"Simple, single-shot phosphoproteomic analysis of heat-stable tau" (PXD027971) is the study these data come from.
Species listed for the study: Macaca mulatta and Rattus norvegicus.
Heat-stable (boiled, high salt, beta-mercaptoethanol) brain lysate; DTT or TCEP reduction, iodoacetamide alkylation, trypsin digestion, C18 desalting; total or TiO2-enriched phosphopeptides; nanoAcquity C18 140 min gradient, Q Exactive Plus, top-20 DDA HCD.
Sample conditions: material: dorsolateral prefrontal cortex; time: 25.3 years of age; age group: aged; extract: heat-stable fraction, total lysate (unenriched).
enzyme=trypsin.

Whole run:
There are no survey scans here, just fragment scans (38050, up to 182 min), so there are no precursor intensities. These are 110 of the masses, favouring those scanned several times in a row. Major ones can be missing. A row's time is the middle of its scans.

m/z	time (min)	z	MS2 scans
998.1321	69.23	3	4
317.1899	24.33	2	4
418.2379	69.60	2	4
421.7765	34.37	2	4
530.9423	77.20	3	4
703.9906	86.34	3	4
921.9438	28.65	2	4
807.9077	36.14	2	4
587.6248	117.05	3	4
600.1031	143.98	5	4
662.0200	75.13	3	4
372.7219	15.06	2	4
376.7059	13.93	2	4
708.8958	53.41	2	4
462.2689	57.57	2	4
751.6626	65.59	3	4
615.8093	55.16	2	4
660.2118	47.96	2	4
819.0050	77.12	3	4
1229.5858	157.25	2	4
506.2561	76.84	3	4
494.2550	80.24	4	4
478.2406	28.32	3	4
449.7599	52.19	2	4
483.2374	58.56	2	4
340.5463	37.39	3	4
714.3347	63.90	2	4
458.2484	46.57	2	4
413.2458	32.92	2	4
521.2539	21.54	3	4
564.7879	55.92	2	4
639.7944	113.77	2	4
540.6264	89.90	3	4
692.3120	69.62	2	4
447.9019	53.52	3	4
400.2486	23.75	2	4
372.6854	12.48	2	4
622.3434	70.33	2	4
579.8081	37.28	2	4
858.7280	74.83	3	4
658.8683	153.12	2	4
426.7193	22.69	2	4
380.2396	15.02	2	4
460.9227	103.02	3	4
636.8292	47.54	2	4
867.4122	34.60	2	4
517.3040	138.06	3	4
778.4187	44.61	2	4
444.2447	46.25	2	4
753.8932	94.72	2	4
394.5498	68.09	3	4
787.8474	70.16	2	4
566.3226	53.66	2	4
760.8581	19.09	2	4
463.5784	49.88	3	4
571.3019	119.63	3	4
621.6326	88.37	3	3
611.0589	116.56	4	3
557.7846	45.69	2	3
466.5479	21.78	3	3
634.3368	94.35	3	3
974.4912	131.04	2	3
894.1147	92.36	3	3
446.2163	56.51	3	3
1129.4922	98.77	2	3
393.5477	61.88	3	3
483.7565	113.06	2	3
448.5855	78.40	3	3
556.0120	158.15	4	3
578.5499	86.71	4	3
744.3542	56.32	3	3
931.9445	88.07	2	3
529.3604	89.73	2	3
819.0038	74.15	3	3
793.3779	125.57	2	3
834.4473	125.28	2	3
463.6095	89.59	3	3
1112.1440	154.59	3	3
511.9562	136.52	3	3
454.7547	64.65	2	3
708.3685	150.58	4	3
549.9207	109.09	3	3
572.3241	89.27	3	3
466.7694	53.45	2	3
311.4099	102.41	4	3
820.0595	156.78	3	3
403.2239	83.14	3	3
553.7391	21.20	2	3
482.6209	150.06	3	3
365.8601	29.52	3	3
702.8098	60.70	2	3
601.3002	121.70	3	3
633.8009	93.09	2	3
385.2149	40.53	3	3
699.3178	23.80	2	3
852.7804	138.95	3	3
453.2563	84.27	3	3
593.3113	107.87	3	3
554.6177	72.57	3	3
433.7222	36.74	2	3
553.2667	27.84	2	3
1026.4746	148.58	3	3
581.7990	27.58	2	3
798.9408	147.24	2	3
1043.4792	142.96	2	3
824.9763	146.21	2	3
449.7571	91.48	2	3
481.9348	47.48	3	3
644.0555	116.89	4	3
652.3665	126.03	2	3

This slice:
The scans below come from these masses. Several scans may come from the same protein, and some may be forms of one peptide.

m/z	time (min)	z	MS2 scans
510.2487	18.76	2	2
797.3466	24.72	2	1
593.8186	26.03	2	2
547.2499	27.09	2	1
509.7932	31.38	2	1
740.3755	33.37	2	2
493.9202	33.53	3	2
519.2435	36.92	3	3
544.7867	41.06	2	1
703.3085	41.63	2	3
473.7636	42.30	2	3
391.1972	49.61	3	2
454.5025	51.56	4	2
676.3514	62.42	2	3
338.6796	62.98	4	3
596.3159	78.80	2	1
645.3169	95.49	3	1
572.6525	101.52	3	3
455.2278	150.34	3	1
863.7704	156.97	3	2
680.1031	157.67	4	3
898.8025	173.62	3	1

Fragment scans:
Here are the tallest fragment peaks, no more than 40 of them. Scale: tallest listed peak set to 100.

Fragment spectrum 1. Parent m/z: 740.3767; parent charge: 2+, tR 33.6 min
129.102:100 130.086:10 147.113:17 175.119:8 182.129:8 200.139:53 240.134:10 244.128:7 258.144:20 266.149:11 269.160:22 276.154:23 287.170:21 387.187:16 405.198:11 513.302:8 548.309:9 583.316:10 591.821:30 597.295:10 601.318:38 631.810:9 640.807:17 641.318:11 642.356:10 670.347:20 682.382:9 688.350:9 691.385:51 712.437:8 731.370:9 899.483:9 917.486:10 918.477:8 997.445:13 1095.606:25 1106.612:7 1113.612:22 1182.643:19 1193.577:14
Candidate sequences:
  AKSPVTKS[+79.9663]PVEEK, probability 90%
  AKSPVT[+79.9663]KSPVEEK, probability 5%
From: Neurofilament medium polypeptide (NEFM, F6XT64)
Assigned peaks for the first candidate: 129.102 [y1-H2O]; 200.139 [b2]; 691.385 [precursor-H3PO4^2]; 601.318 [y5]; 591.821 [y11-H3PO4^2]; 1095.606 [y10-H3PO4]; 276.154 [y2]; 269.160 [b3-H2O]; 287.170 [b3]; 670.347 [y6-H3PO4]; 258.144 [y2-H2O]; 1182.643 [y11-H3PO4]; 147.113 [y1]; 640.807 [y11^2]; 387.187 [y3-H2O]; 1193.577 [y10]; 997.445 [y8]; 405.198 [y3]; 597.295 [y10^2]; 130.086 [y1-NH3]; 583.316 [y5-H2O]; 899.483 [y8-H3PO4]; 631.810 [y11-H2O^2]; 731.370 [precursor-H2O^2]; 548.309 [y10-H3PO4^2]; 182.129 [b2-H2O]; 712.437 [b7]; 1106.612 [b11-H3PO4]

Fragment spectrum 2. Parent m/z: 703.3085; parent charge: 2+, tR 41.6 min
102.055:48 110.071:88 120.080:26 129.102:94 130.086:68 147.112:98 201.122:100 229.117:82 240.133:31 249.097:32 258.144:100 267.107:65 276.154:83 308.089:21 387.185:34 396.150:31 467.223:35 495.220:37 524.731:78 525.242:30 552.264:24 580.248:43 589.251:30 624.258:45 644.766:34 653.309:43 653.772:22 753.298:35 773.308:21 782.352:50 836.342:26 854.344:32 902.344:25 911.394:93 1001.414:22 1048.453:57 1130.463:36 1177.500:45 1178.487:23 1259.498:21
Candidate sequences:
  VEEHEETFEEK, probability 99%
From: Neurofilament medium polypeptide (NEFM, F6XT64)
Assigned peaks: 201.122 [a2]; 258.144 [y2-H2O]; 147.112 [y1]; 129.102 [y1-H2O]; 911.394 [y7]; 110.071 [H immonium]; 276.154 [y2]; 229.117 [b2]; 524.731 [y8^2]; 130.086 [y1-NH3]; 267.107 [int. EH]; 1048.453 [y8]; 782.352 [y6]; 102.055 [E immonium]; 624.258 [b5]; 1177.500 [y9]; 653.309 [y5]; 580.248 [y9-H2O^2]; 495.220 [b4]; 1130.463 [b9]; 467.223 [a4]; 753.298 [b6]; 387.185 [y3-H2O]; 644.766 [y10-H2O^2]; 249.097 [int. EH-H2O]; 854.344 [b7]; 396.150 [int. EEH]; 589.251 [y9^2]; 836.342 [b7-H2O]; 120.080 [F immonium]; 552.264 [y4]; 1001.414 [b8]; 653.772 [y10^2]; 1259.498 [b10]

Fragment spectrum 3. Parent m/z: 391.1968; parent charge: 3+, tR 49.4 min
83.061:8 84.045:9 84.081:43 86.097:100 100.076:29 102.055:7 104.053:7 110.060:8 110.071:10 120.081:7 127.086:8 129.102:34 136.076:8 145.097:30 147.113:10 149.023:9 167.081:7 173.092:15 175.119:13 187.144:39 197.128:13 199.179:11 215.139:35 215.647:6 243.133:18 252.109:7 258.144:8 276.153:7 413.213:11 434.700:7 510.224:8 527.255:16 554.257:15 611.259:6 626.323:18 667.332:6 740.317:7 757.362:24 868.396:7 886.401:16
Candidate sequences:
  ATLEMVNHEK, probability 99%
From: Neurofilament medium polypeptide (NEFM, F6XT64)
Assigned peaks: 86.097 [L/I immonium]; 84.081 [K-NH3 immonium]; 187.144 [int. TL-CO]; 215.139 [int. TL]; 129.102 [y1-H2O]; 145.097 [a2]; 757.362 [y6]; 243.133 [int. LE]; 626.323 [y5]; 886.401 [y7]; 527.255 [y4]; 173.092 [b2]; 197.128 [int. TL-H2O]; 413.213 [y3]; 110.071 [H immonium]; 147.113 [y1]; 84.045 [E-H2O immonium]; 510.224 [y4-NH3]; 258.144 [y2-H2O]; 252.109 [int. NH]; 102.055 [E immonium]; 868.396 [y7-H2O]; 276.153 [y2]; 434.700 [y7-H2O^2]; 104.053 [M immonium]

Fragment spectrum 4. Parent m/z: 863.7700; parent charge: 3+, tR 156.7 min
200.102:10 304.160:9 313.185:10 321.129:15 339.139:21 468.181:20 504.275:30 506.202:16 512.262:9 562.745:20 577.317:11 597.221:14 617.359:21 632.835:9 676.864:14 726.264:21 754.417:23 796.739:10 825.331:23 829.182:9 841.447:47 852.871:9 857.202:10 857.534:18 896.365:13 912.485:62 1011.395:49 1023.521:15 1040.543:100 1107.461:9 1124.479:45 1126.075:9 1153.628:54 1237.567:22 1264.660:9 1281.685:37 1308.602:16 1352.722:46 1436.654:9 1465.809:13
Candidate sequences:
  SNHEEEVADLLAQIQASHITVER, probability 99%
From: Neurofilament medium polypeptide (NEFM, F6XT64)
Assigned peaks: 1040.543 [y9]; 912.485 [y8]; 1153.628 [y10]; 1011.395 [b9]; 841.447 [y7]; 1352.722 [y12]; 1124.479 [b10]; 1281.685 [y11]; 504.275 [y4]; 825.331 [b7]; 754.417 [y6]; 1237.567 [b11]; 617.359 [y5]; 726.264 [b6]; 339.139 [b3]; 468.181 [b4]; 562.745 [b10^2]; 506.202 [b9^2]; 1308.602 [b12]; 321.129 [b3-H2O]; 1023.521 [y9-NH3]; 676.864 [y12^2]; 597.221 [b5]; 1465.809 [y13]; 896.365 [b8]; 577.317 [y10^2]; 200.102 [int. AQ]; 313.185 [int. LAQ]; 796.739 [y21^3]; 1436.654 [b13]; 1264.660 [y11-NH3]; 1126.075 [y20^2]; 512.262 [y9-NH3^2]; 1107.461 [b10-NH3]; 304.160 [y2]; 632.835 [y11-NH3^2]

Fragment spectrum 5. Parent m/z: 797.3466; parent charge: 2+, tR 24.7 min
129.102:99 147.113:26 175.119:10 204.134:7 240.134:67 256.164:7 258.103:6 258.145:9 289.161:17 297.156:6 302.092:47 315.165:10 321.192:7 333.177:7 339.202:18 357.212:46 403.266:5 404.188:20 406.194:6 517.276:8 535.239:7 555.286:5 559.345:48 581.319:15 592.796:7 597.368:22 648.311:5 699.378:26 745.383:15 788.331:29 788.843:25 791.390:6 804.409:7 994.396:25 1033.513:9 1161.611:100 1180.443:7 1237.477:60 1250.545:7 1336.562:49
Candidate sequences:
  EKVGGEGGSEEEGSDK, probability 90%
From: Neurofilament medium polypeptide (NEFM, F6XT64)
Assigned peaks: 129.102 [y1-H2O]; 240.134 [b2-H2O]; 1237.477 [y13]; 1336.562 [y14]; 357.212 [b3]; 788.331 [precursor-H2O^2]; 147.113 [y1]; 994.396 [y10]; 788.843 [precursor-NH3^2]; 339.202 [b3-H2O]; 258.145 [b2]; 535.239 [y5]; 1180.443 [y12]; 406.194 [y4]

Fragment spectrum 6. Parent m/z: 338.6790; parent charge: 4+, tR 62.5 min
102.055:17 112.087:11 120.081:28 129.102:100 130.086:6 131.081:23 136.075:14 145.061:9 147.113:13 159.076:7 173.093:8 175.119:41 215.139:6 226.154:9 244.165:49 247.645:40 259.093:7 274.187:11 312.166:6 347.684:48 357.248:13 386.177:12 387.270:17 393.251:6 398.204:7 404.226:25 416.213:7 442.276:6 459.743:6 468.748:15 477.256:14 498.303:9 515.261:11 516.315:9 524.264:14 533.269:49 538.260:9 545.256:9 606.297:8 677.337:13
Candidate sequences:
  SAKEEIAEYRR, probability 99%
From: Neurofilament medium polypeptide (NEFM, F6XT64)
Assigned peaks: 533.269 [y8^2]; 347.684 [y5^2]; 175.119 [y1]; 247.645 [y3^2]; 404.226 [y6^2]; 131.081 [a2]; 102.055 [E immonium]; 468.748 [y7^2]; 524.264 [y8-H2O^2]; 477.256 [y3-NH3]; 136.075 [Y immonium]; 677.337 [y5-NH3]; 112.087 [R-NH3 immonium]; 545.256 [b5]; 606.297 [y4-NH3]; 159.076 [b2]; 416.213 [b4]; 259.093 [int. EE]; 398.204 [b4-H2O]; 312.166 [y4^2]; 459.743 [y7-H2O^2]

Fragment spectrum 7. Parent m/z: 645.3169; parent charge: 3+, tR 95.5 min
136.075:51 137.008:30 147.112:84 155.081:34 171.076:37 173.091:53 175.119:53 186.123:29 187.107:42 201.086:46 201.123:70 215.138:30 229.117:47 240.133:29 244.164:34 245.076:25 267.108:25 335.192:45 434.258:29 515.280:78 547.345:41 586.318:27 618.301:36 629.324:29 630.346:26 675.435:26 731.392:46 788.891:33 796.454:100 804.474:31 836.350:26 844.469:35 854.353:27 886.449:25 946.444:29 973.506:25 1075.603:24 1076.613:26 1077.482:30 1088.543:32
Against scan 2, this peptide measures about 528.33 Da heavier. Shared peaks include scan 2's b2, b7 and y1. Moved by the same mass, divided by the ion's charge: scan 2's y2 to 804.474 (y7 here), y8^2 to 788.891 (y13^2 here).
Candidate sequences:
  VEEHEETFEEKLVSTK, probability 99%
From: Neurofilament medium polypeptide (NEFM, F6XT64)
Assigned peaks: 147.112 [y1]; 201.123 [a2]; 229.117 [b2]; 335.192 [y3]; 547.345 [y5]; 788.891 [y13^2]; 804.474 [y7]; 434.258 [y4]; 854.353 [b7]; 836.350 [b7-H2O]; 675.435 [y6]

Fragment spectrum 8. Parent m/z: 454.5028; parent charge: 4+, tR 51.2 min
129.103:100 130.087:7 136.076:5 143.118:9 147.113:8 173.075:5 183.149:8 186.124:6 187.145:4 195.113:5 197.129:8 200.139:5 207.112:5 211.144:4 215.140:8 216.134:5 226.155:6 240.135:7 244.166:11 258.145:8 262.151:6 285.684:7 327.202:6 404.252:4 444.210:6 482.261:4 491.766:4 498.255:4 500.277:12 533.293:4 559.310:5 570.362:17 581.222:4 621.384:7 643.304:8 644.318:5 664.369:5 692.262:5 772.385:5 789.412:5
Candidate sequences:
  EIKEEGKPLQQEKEK as its M+2 isotope, probability 90%
From: Neurofilament medium polypeptide (NEFM, F6XT64)
Assigned peaks: 129.103 [y1-H2O]; 500.277 [b4]; 258.145 [y2-H2O]; 147.113 [y1]; 215.140 [a2]; 130.087 [y1-NH3]; 444.210 [int. KEEG]; 789.412 [y6]; 772.385 [y6-NH3]; 404.252 [y3]; 491.766 [y8-NH3^2]; 482.261 [b4-H2O]; 533.293 [y4]

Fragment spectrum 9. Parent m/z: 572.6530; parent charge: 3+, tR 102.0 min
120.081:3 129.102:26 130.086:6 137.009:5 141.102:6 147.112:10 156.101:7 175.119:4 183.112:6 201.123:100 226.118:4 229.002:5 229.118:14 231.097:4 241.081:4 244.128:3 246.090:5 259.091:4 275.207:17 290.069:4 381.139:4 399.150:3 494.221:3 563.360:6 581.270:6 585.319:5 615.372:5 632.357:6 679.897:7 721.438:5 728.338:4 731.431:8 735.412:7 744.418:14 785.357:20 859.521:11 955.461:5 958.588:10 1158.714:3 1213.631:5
Candidate sequences:
  DIEEASLVKVELDKK, probability 99%
From: Neurofilament medium polypeptide (NEFM, F6XT64)
Assigned peaks: 201.123 [a2]; 129.102 [y1-H2O]; 275.207 [y2]; 744.418 [y13^2]; 229.118 [b2]; 859.521 [y7]; 147.112 [y1]; 958.588 [y8]; 731.431 [y6]; 679.897 [y12^2]; 735.412 [y13-H2O^2]; 130.086 [y1-NH3]; 632.357 [y5]; 615.372 [y11^2]; 1213.631 [b11]; 231.097 [int. EE-CO]; 259.091 [int. EE]; 241.081 [int. EE-H2O]; 1158.714 [y10]; 244.128 [int. DK]

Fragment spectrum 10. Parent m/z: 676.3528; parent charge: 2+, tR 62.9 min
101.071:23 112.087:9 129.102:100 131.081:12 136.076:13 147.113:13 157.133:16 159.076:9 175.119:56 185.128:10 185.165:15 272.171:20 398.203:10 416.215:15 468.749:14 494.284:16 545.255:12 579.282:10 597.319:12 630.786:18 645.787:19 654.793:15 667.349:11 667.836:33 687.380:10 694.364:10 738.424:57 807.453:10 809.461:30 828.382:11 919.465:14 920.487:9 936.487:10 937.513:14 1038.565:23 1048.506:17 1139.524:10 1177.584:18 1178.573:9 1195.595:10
The same neutral mass as scan 6, at another charge and at about the same time. Shared peaks include scan 6's b2, b4, b5, y1 and y7^2.
Candidate sequences:
  SAKEEIAEYRR, probability 99%
From: Neurofilament medium polypeptide (NEFM, F6XT64)
Assigned peaks: 175.119 [y1]; 667.836 [precursor-NH3^2]; 1177.584 [b10]; 1048.506 [y8-NH3]; 494.284 [y3]; 416.215 [b4]; 919.465 [y7-NH3]; 468.749 [y7^2]; 136.076 [Y immonium]; 597.319 [y9^2]; 545.255 [b5]; 131.081 [a2]; 667.349 [precursor-H2O^2]; 807.453 [y6]; 398.203 [b4-H2O]; 936.487 [y7]; 694.364 [y5]; 112.087 [R-NH3 immonium]; 159.076 [b2]

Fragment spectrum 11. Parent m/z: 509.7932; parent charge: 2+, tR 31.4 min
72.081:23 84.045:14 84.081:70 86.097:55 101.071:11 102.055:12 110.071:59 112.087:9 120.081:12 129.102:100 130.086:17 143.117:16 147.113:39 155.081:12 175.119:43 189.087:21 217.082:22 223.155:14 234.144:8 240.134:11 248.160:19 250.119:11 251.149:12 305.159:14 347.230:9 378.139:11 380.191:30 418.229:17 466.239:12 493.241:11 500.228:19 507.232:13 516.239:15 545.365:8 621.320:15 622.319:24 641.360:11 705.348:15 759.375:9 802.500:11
Candidate sequences:
  SEEKVVVTK, probability 99%
From: Neurofilament medium polypeptide (NEFM, F6XT64)
Assigned peaks: 129.102 [y1-H2O]; 84.081 [K-NH3 immonium]; 147.113 [y1]; 72.081 [V immonium]; 217.082 [b2]; 189.087 [a2]; 248.160 [y2]; 130.086 [y1-NH3]; 84.045 [E-H2O immonium]; 102.055 [E immonium]; 802.500 [y7]; 347.230 [y3]; 545.365 [y5]

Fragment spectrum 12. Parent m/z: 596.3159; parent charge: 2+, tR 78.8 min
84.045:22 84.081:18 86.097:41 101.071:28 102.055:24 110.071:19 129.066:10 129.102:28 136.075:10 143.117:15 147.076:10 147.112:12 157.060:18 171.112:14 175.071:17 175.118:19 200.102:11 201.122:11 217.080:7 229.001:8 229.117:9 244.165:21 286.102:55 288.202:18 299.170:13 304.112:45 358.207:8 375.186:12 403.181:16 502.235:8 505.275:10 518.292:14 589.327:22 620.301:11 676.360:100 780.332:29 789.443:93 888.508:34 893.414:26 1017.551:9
Candidate sequences:
  SSEVLSATELR, probability 99%
From: Kazrin (KAZN, F6UZD0)
Assigned peaks: 676.360 [y6]; 789.443 [y7]; 286.102 [b3-H2O]; 304.112 [b3]; 86.097 [L/I immonium]; 888.508 [y8]; 102.055 [E immonium]; 589.327 [y5]; 84.045 [E-H2O immonium]; 175.118 [y1]; 157.060 [b2-H2O]; 288.202 [y2]; 175.071 [b2]; 403.181 [b4]; 518.292 [y4]; 375.186 [a4]; 201.122 [int. LS]; 147.076 [a2]; 229.117 [int. EV]; 1017.551 [y9]; 217.080 [int. SE]

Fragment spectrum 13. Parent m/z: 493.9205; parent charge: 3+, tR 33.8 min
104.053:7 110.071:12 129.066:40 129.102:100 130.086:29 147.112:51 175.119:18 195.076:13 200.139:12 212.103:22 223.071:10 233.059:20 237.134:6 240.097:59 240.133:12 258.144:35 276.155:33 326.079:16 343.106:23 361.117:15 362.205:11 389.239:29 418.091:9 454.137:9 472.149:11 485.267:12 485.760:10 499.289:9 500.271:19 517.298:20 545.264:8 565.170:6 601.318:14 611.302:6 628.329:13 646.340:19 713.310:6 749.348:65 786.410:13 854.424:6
The same neutral mass as scan 1, in a different charge state and at about the same time. Recurring here: scan 1's b2, y1, y2 and y5.
Candidate sequences:
  AKSPVTKS[+79.9663]PVEEK, probability 60%
  AKS[+79.9663]PVTKSPVEEK, probability 25%
  other, probability 15%
From: Neurofilament medium polypeptide (NEFM, F6XT64)
Assigned peaks for the first candidate: 129.102 [y1-H2O]; 147.112 [y1]; 258.144 [y2-H2O]; 276.155 [y2]; 130.086 [y1-NH3]; 601.318 [y5]; 200.139 [b2]

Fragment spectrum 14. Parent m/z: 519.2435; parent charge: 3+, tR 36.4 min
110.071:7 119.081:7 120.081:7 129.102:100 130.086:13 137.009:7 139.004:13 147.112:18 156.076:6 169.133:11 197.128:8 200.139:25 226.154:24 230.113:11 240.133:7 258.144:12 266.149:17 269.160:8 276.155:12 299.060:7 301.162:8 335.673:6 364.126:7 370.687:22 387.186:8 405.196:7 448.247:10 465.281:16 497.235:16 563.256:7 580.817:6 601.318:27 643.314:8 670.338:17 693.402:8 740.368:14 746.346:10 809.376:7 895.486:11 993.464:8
Candidate sequences:
  AKS[+79.9663]PVPKS[+79.9663]PVEEK, probability 99%
From: Neurofilament medium polypeptide (NEFM, F6XT64)
Assigned peaks: 129.102 [y1-H2O]; 601.318 [y5]; 200.139 [b2]; 226.154 [int. PK]; 147.112 [y1]; 670.338 [y6-H3PO4]; 497.235 [y8^2]; 465.281 [b5-H3PO4]; 130.086 [y1-NH3]; 276.155 [y2]; 258.144 [y2-H2O]; 169.133 [int. PV-CO]; 895.486 [y8-H3PO4]; 448.247 [y8-H3PO4^2]; 993.464 [y8]; 301.162 [y5^2]; 269.160 [b3-H3PO4]; 197.128 [int. PV]; 387.186 [y3-H2O]; 405.196 [y3]; 364.126 [int. S[+79.9663]PV]; 563.256 [b5]; 335.673 [y6-H3PO4^2]

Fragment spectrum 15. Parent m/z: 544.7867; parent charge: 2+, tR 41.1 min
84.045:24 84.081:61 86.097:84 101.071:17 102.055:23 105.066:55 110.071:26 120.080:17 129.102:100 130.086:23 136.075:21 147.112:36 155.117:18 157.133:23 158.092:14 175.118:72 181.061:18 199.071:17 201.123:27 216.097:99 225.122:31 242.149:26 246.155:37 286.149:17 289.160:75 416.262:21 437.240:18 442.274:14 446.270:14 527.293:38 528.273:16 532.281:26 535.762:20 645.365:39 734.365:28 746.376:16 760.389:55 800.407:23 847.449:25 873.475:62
Candidate sequences:
  SQLDLKDNR, probability 99%
From: Kazrin (KAZN, F6UZD0)
Assigned peaks: 216.097 [b2]; 86.097 [L/I immonium]; 289.160 [y2]; 175.118 [y1]; 873.475 [y7]; 84.081 [K-NH3 immonium]; 760.389 [y6]; 645.365 [y5]; 532.281 [y4]; 242.149 [int. QL]; 84.045 [Q-NH3 immonium]; 800.407 [b7]; 437.240 [y7^2]; 101.071 [Q immonium]; 199.071 [b2-NH3]; 158.092 [y1-NH3]

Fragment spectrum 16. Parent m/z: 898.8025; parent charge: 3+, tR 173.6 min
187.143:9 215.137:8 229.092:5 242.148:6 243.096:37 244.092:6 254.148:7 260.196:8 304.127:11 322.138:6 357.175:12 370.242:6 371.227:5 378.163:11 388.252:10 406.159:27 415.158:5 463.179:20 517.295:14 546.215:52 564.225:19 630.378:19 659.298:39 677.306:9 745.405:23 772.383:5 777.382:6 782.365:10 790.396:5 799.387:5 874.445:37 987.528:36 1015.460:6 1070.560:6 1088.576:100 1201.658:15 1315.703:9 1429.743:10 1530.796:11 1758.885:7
Candidate sequences: no peptide assigned

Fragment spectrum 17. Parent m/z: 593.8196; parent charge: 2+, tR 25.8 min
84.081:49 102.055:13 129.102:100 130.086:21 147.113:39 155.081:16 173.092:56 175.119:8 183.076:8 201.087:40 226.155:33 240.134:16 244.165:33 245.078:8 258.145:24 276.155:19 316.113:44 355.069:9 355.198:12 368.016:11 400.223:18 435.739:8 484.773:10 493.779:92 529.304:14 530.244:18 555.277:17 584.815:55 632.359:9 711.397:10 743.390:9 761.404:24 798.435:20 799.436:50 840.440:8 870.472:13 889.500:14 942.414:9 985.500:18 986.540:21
Candidate sequences:
  EAPKEEKVEK, probability 99%
From: Neurofilament medium polypeptide (NEFM, F6XT64)
Assigned peaks: 129.102 [y1-H2O]; 493.779 [y8^2]; 173.092 [a2]; 584.815 [precursor-H2O^2]; 84.081 [K-NH3 immonium]; 201.087 [b2]; 147.113 [y1]; 226.155 [int. PK]; 761.404 [y6]; 258.145 [y2-H2O]; 130.086 [y1-NH3]; 276.155 [y2]; 555.277 [b5]; 889.500 [y7]; 102.055 [a1]; 355.198 [int. PKE]; 484.773 [y8-H2O^2]; 743.390 [y6-H2O]; 632.359 [y5]; 183.076 [b2-H2O]

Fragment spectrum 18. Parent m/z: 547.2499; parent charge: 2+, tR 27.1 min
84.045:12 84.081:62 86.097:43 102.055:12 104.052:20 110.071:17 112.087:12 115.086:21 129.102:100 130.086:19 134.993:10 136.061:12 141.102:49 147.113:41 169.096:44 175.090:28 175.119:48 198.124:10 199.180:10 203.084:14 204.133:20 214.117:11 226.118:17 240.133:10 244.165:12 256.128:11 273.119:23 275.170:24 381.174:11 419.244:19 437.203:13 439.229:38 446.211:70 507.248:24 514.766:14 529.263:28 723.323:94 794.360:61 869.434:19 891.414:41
Candidate sequences:
  MAPASESSASR, probability 99%
From: F-actin monooxygenase (MICAL3, A0A1D5R962)
Assigned peaks: 723.323 [y7]; 446.211 [y9^2]; 794.360 [y8]; 175.119 [y1]; 891.414 [y9]; 175.090 [a2]; 507.248 [y5]; 104.052 [M immonium]; 203.084 [b2]; 437.203 [y9-H2O^2]; 112.087 [R-NH3 immonium]; 102.055 [E immonium]; 84.045 [E-H2O immonium]; 256.128 [int. PAS]; 240.133 [int. APA]

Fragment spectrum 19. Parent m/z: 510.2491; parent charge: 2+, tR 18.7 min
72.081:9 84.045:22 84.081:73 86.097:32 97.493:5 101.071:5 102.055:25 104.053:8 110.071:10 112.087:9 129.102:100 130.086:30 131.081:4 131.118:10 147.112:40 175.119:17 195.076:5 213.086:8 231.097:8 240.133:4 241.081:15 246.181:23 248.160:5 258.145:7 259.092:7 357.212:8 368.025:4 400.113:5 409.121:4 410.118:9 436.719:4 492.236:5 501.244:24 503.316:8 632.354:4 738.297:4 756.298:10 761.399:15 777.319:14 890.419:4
Candidate sequences:
  EEEEKEVK, probability 99%
From: Neurofilament medium polypeptide (NEFM, F6XT64)
Assigned peaks: 129.102 [y1-H2O]; 84.081 [K-NH3 immonium]; 147.112 [y1]; 130.086 [y1-NH3]; 102.055 [a1]; 501.244 [precursor-H2O^2]; 246.181 [y2]; 84.045 [E-H2O immonium]; 241.081 [b2-H2O]; 761.399 [y6]; 756.298 [b6-H2O]; 72.081 [V immonium]; 357.212 [y3-H2O]; 503.316 [y4]; 231.097 [a2]; 259.092 [b2]; 632.354 [y5]; 436.719 [y7-H2O^2]

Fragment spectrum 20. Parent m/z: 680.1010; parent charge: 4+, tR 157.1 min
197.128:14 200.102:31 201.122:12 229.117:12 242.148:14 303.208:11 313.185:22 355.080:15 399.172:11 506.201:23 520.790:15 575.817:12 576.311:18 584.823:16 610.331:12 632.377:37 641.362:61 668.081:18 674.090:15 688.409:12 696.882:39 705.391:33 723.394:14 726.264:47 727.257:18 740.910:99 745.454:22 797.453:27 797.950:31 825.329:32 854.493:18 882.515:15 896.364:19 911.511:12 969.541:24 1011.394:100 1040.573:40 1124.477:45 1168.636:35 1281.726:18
Compared with scan 4, this peptide measures about 128.09 Da heavier. Shared peaks include that scan's b6, b7, b8, b9, b9^2 and b10. Shifted by that mass: that scan's y4 to 632.377 (y5 here), y5 to 745.454 (y6 here), y6 to 882.515 (y7 here), y7 to 969.541 (y8 here), y8 to 1040.573 (y9 here).
Candidate sequences:
  SNHEEEVADLLAQIQASHITVERK, probability 99%
From: Neurofilament medium polypeptide (NEFM, F6XT64)
Assigned peaks: 1011.394 [b9]; 740.910 [y13^2]; 641.362 [y11^2]; 726.264 [b6]; 1124.477 [b10]; 1040.573 [y9]; 696.882 [y12-NH3^2]; 632.377 [y5]; 1168.636 [y10]; 705.391 [y12^2]; 825.329 [b7]; 797.950 [y14^2 13C]; 200.102 [int. AQ]; 797.453 [y14^2]; 969.541 [y8]; 506.201 [b9^2]; 745.454 [y6]; 313.185 [int. LAQ]; 896.364 [b8]; 576.311 [y10-NH3^2]; 1281.726 [y11]; 584.823 [y10^2]; 520.790 [y9^2]; 882.515 [y7]; 242.148 [int. QI]; 911.511 [y16^2]; 229.117 [int. EV]; 201.122 [int. TV]; 575.817 [y10-H2O^2]; 303.208 [y2]

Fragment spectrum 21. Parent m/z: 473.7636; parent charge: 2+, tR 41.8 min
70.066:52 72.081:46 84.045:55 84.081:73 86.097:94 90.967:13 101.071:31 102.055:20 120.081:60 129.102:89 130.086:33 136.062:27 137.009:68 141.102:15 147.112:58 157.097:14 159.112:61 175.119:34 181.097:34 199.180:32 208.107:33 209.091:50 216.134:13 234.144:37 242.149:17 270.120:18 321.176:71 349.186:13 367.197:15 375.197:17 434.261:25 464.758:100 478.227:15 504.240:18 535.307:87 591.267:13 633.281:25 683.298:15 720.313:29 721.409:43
Candidate sequences:
  QPSVTISSK, probability 99%
From: Neurofilament medium polypeptide (NEFM, F6XT64)
Assigned peaks: 464.758 [precursor-H2O^2]; 86.097 [L/I immonium]; 129.102 [y1-H2O]; 535.307 [y5]; 84.081 [K-NH3 immonium]; 321.176 [y3]; 147.112 [y1]; 84.045 [Q-NH3 immonium]; 70.066 [P immonium]; 209.091 [b2-NH3]; 72.081 [V immonium]; 721.409 [y7]; 234.144 [y2]; 130.086 [y1-NH3]; 208.107 [b2-H2O]; 101.071 [a1]; 434.261 [y4]; 216.134 [y2-H2O]

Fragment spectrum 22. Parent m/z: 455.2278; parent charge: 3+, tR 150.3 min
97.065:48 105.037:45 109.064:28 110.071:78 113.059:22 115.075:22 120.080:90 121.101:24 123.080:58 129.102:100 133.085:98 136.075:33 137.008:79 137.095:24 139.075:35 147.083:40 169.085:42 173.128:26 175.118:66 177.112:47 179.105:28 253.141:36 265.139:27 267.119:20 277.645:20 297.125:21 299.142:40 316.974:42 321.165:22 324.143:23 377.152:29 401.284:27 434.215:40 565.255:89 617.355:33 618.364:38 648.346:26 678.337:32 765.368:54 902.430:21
Candidate sequences:
  KFWHSIMMQR, probability 90%
From: Coiled-coil-helix-coiled-coil-helix domain-containing protein 7 (EGK_18967, A0A8J8XBM9)
Assigned peaks: 120.080 [F immonium]; 565.255 [y4]; 110.071 [H immonium]; 175.118 [y1]; 765.368 [y6]; 434.215 [y3]; 678.337 [y5]; 902.430 [y7]

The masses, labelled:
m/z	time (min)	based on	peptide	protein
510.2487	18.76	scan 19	EEEEKEVK	NEFM
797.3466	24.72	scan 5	EKVGGEGGSEEEGSDK	NEFM
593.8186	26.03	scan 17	EAPKEEKVEK	NEFM
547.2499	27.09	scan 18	MAPASESSASR	MICAL3
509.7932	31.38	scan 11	SEEKVVVTK	NEFM
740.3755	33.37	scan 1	AKSPVTKS[+79.9663]PVEEK (site uncertain)	NEFM
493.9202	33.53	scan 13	AKSPVTKS[+79.9663]PVEEK (site uncertain)	NEFM
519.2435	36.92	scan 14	AKS[+79.9663]PVPKS[+79.9663]PVEEK	NEFM
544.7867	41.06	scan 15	SQLDLKDNR	KAZN
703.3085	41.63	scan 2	VEEHEETFEEK	NEFM
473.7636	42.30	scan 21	QPSVTISSK	NEFM
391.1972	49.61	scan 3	ATLEMVNHEK	NEFM
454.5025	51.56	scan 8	EIKEEGKPLQQEKEK as its M+2 isotope	NEFM
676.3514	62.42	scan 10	SAKEEIAEYRR	NEFM
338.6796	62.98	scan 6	SAKEEIAEYRR	NEFM
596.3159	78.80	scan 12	SSEVLSATELR	KAZN
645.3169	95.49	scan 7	VEEHEETFEEKLVSTK	NEFM
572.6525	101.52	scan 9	DIEEASLVKVELDKK	NEFM
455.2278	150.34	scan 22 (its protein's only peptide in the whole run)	KFWHSIMMQR	Coiled-coil-helix-coiled-coil-helix domain-containing protein 7 (A0A8J8XBM9) (rests on one peptide)
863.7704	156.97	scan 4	SNHEEEVADLLAQIQASHITVER	NEFM
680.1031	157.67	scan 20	SNHEEEVADLLAQIQASHITVERK	NEFM
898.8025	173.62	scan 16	unassigned	-

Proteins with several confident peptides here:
- Scans 1, 2, 3, 4, 5, 6, 7, 8, 9, 10, 11, 13, 14, 17, 19, 20 and 21: 15 peptides of Neurofilament medium polypeptide (NEFM, F6XT64). These scans cover residues 159-168, 209-223, 236-259, 312-322, 428-436, 616-641, 706-723, 763-793, 851-859 and 886-901 of its 919 residues.
- Scans 12 and 15: 2 peptides of Kazrin (KAZN, F6UZD0). These scans cover residues 111-121 and 224-232 of its 773 residues.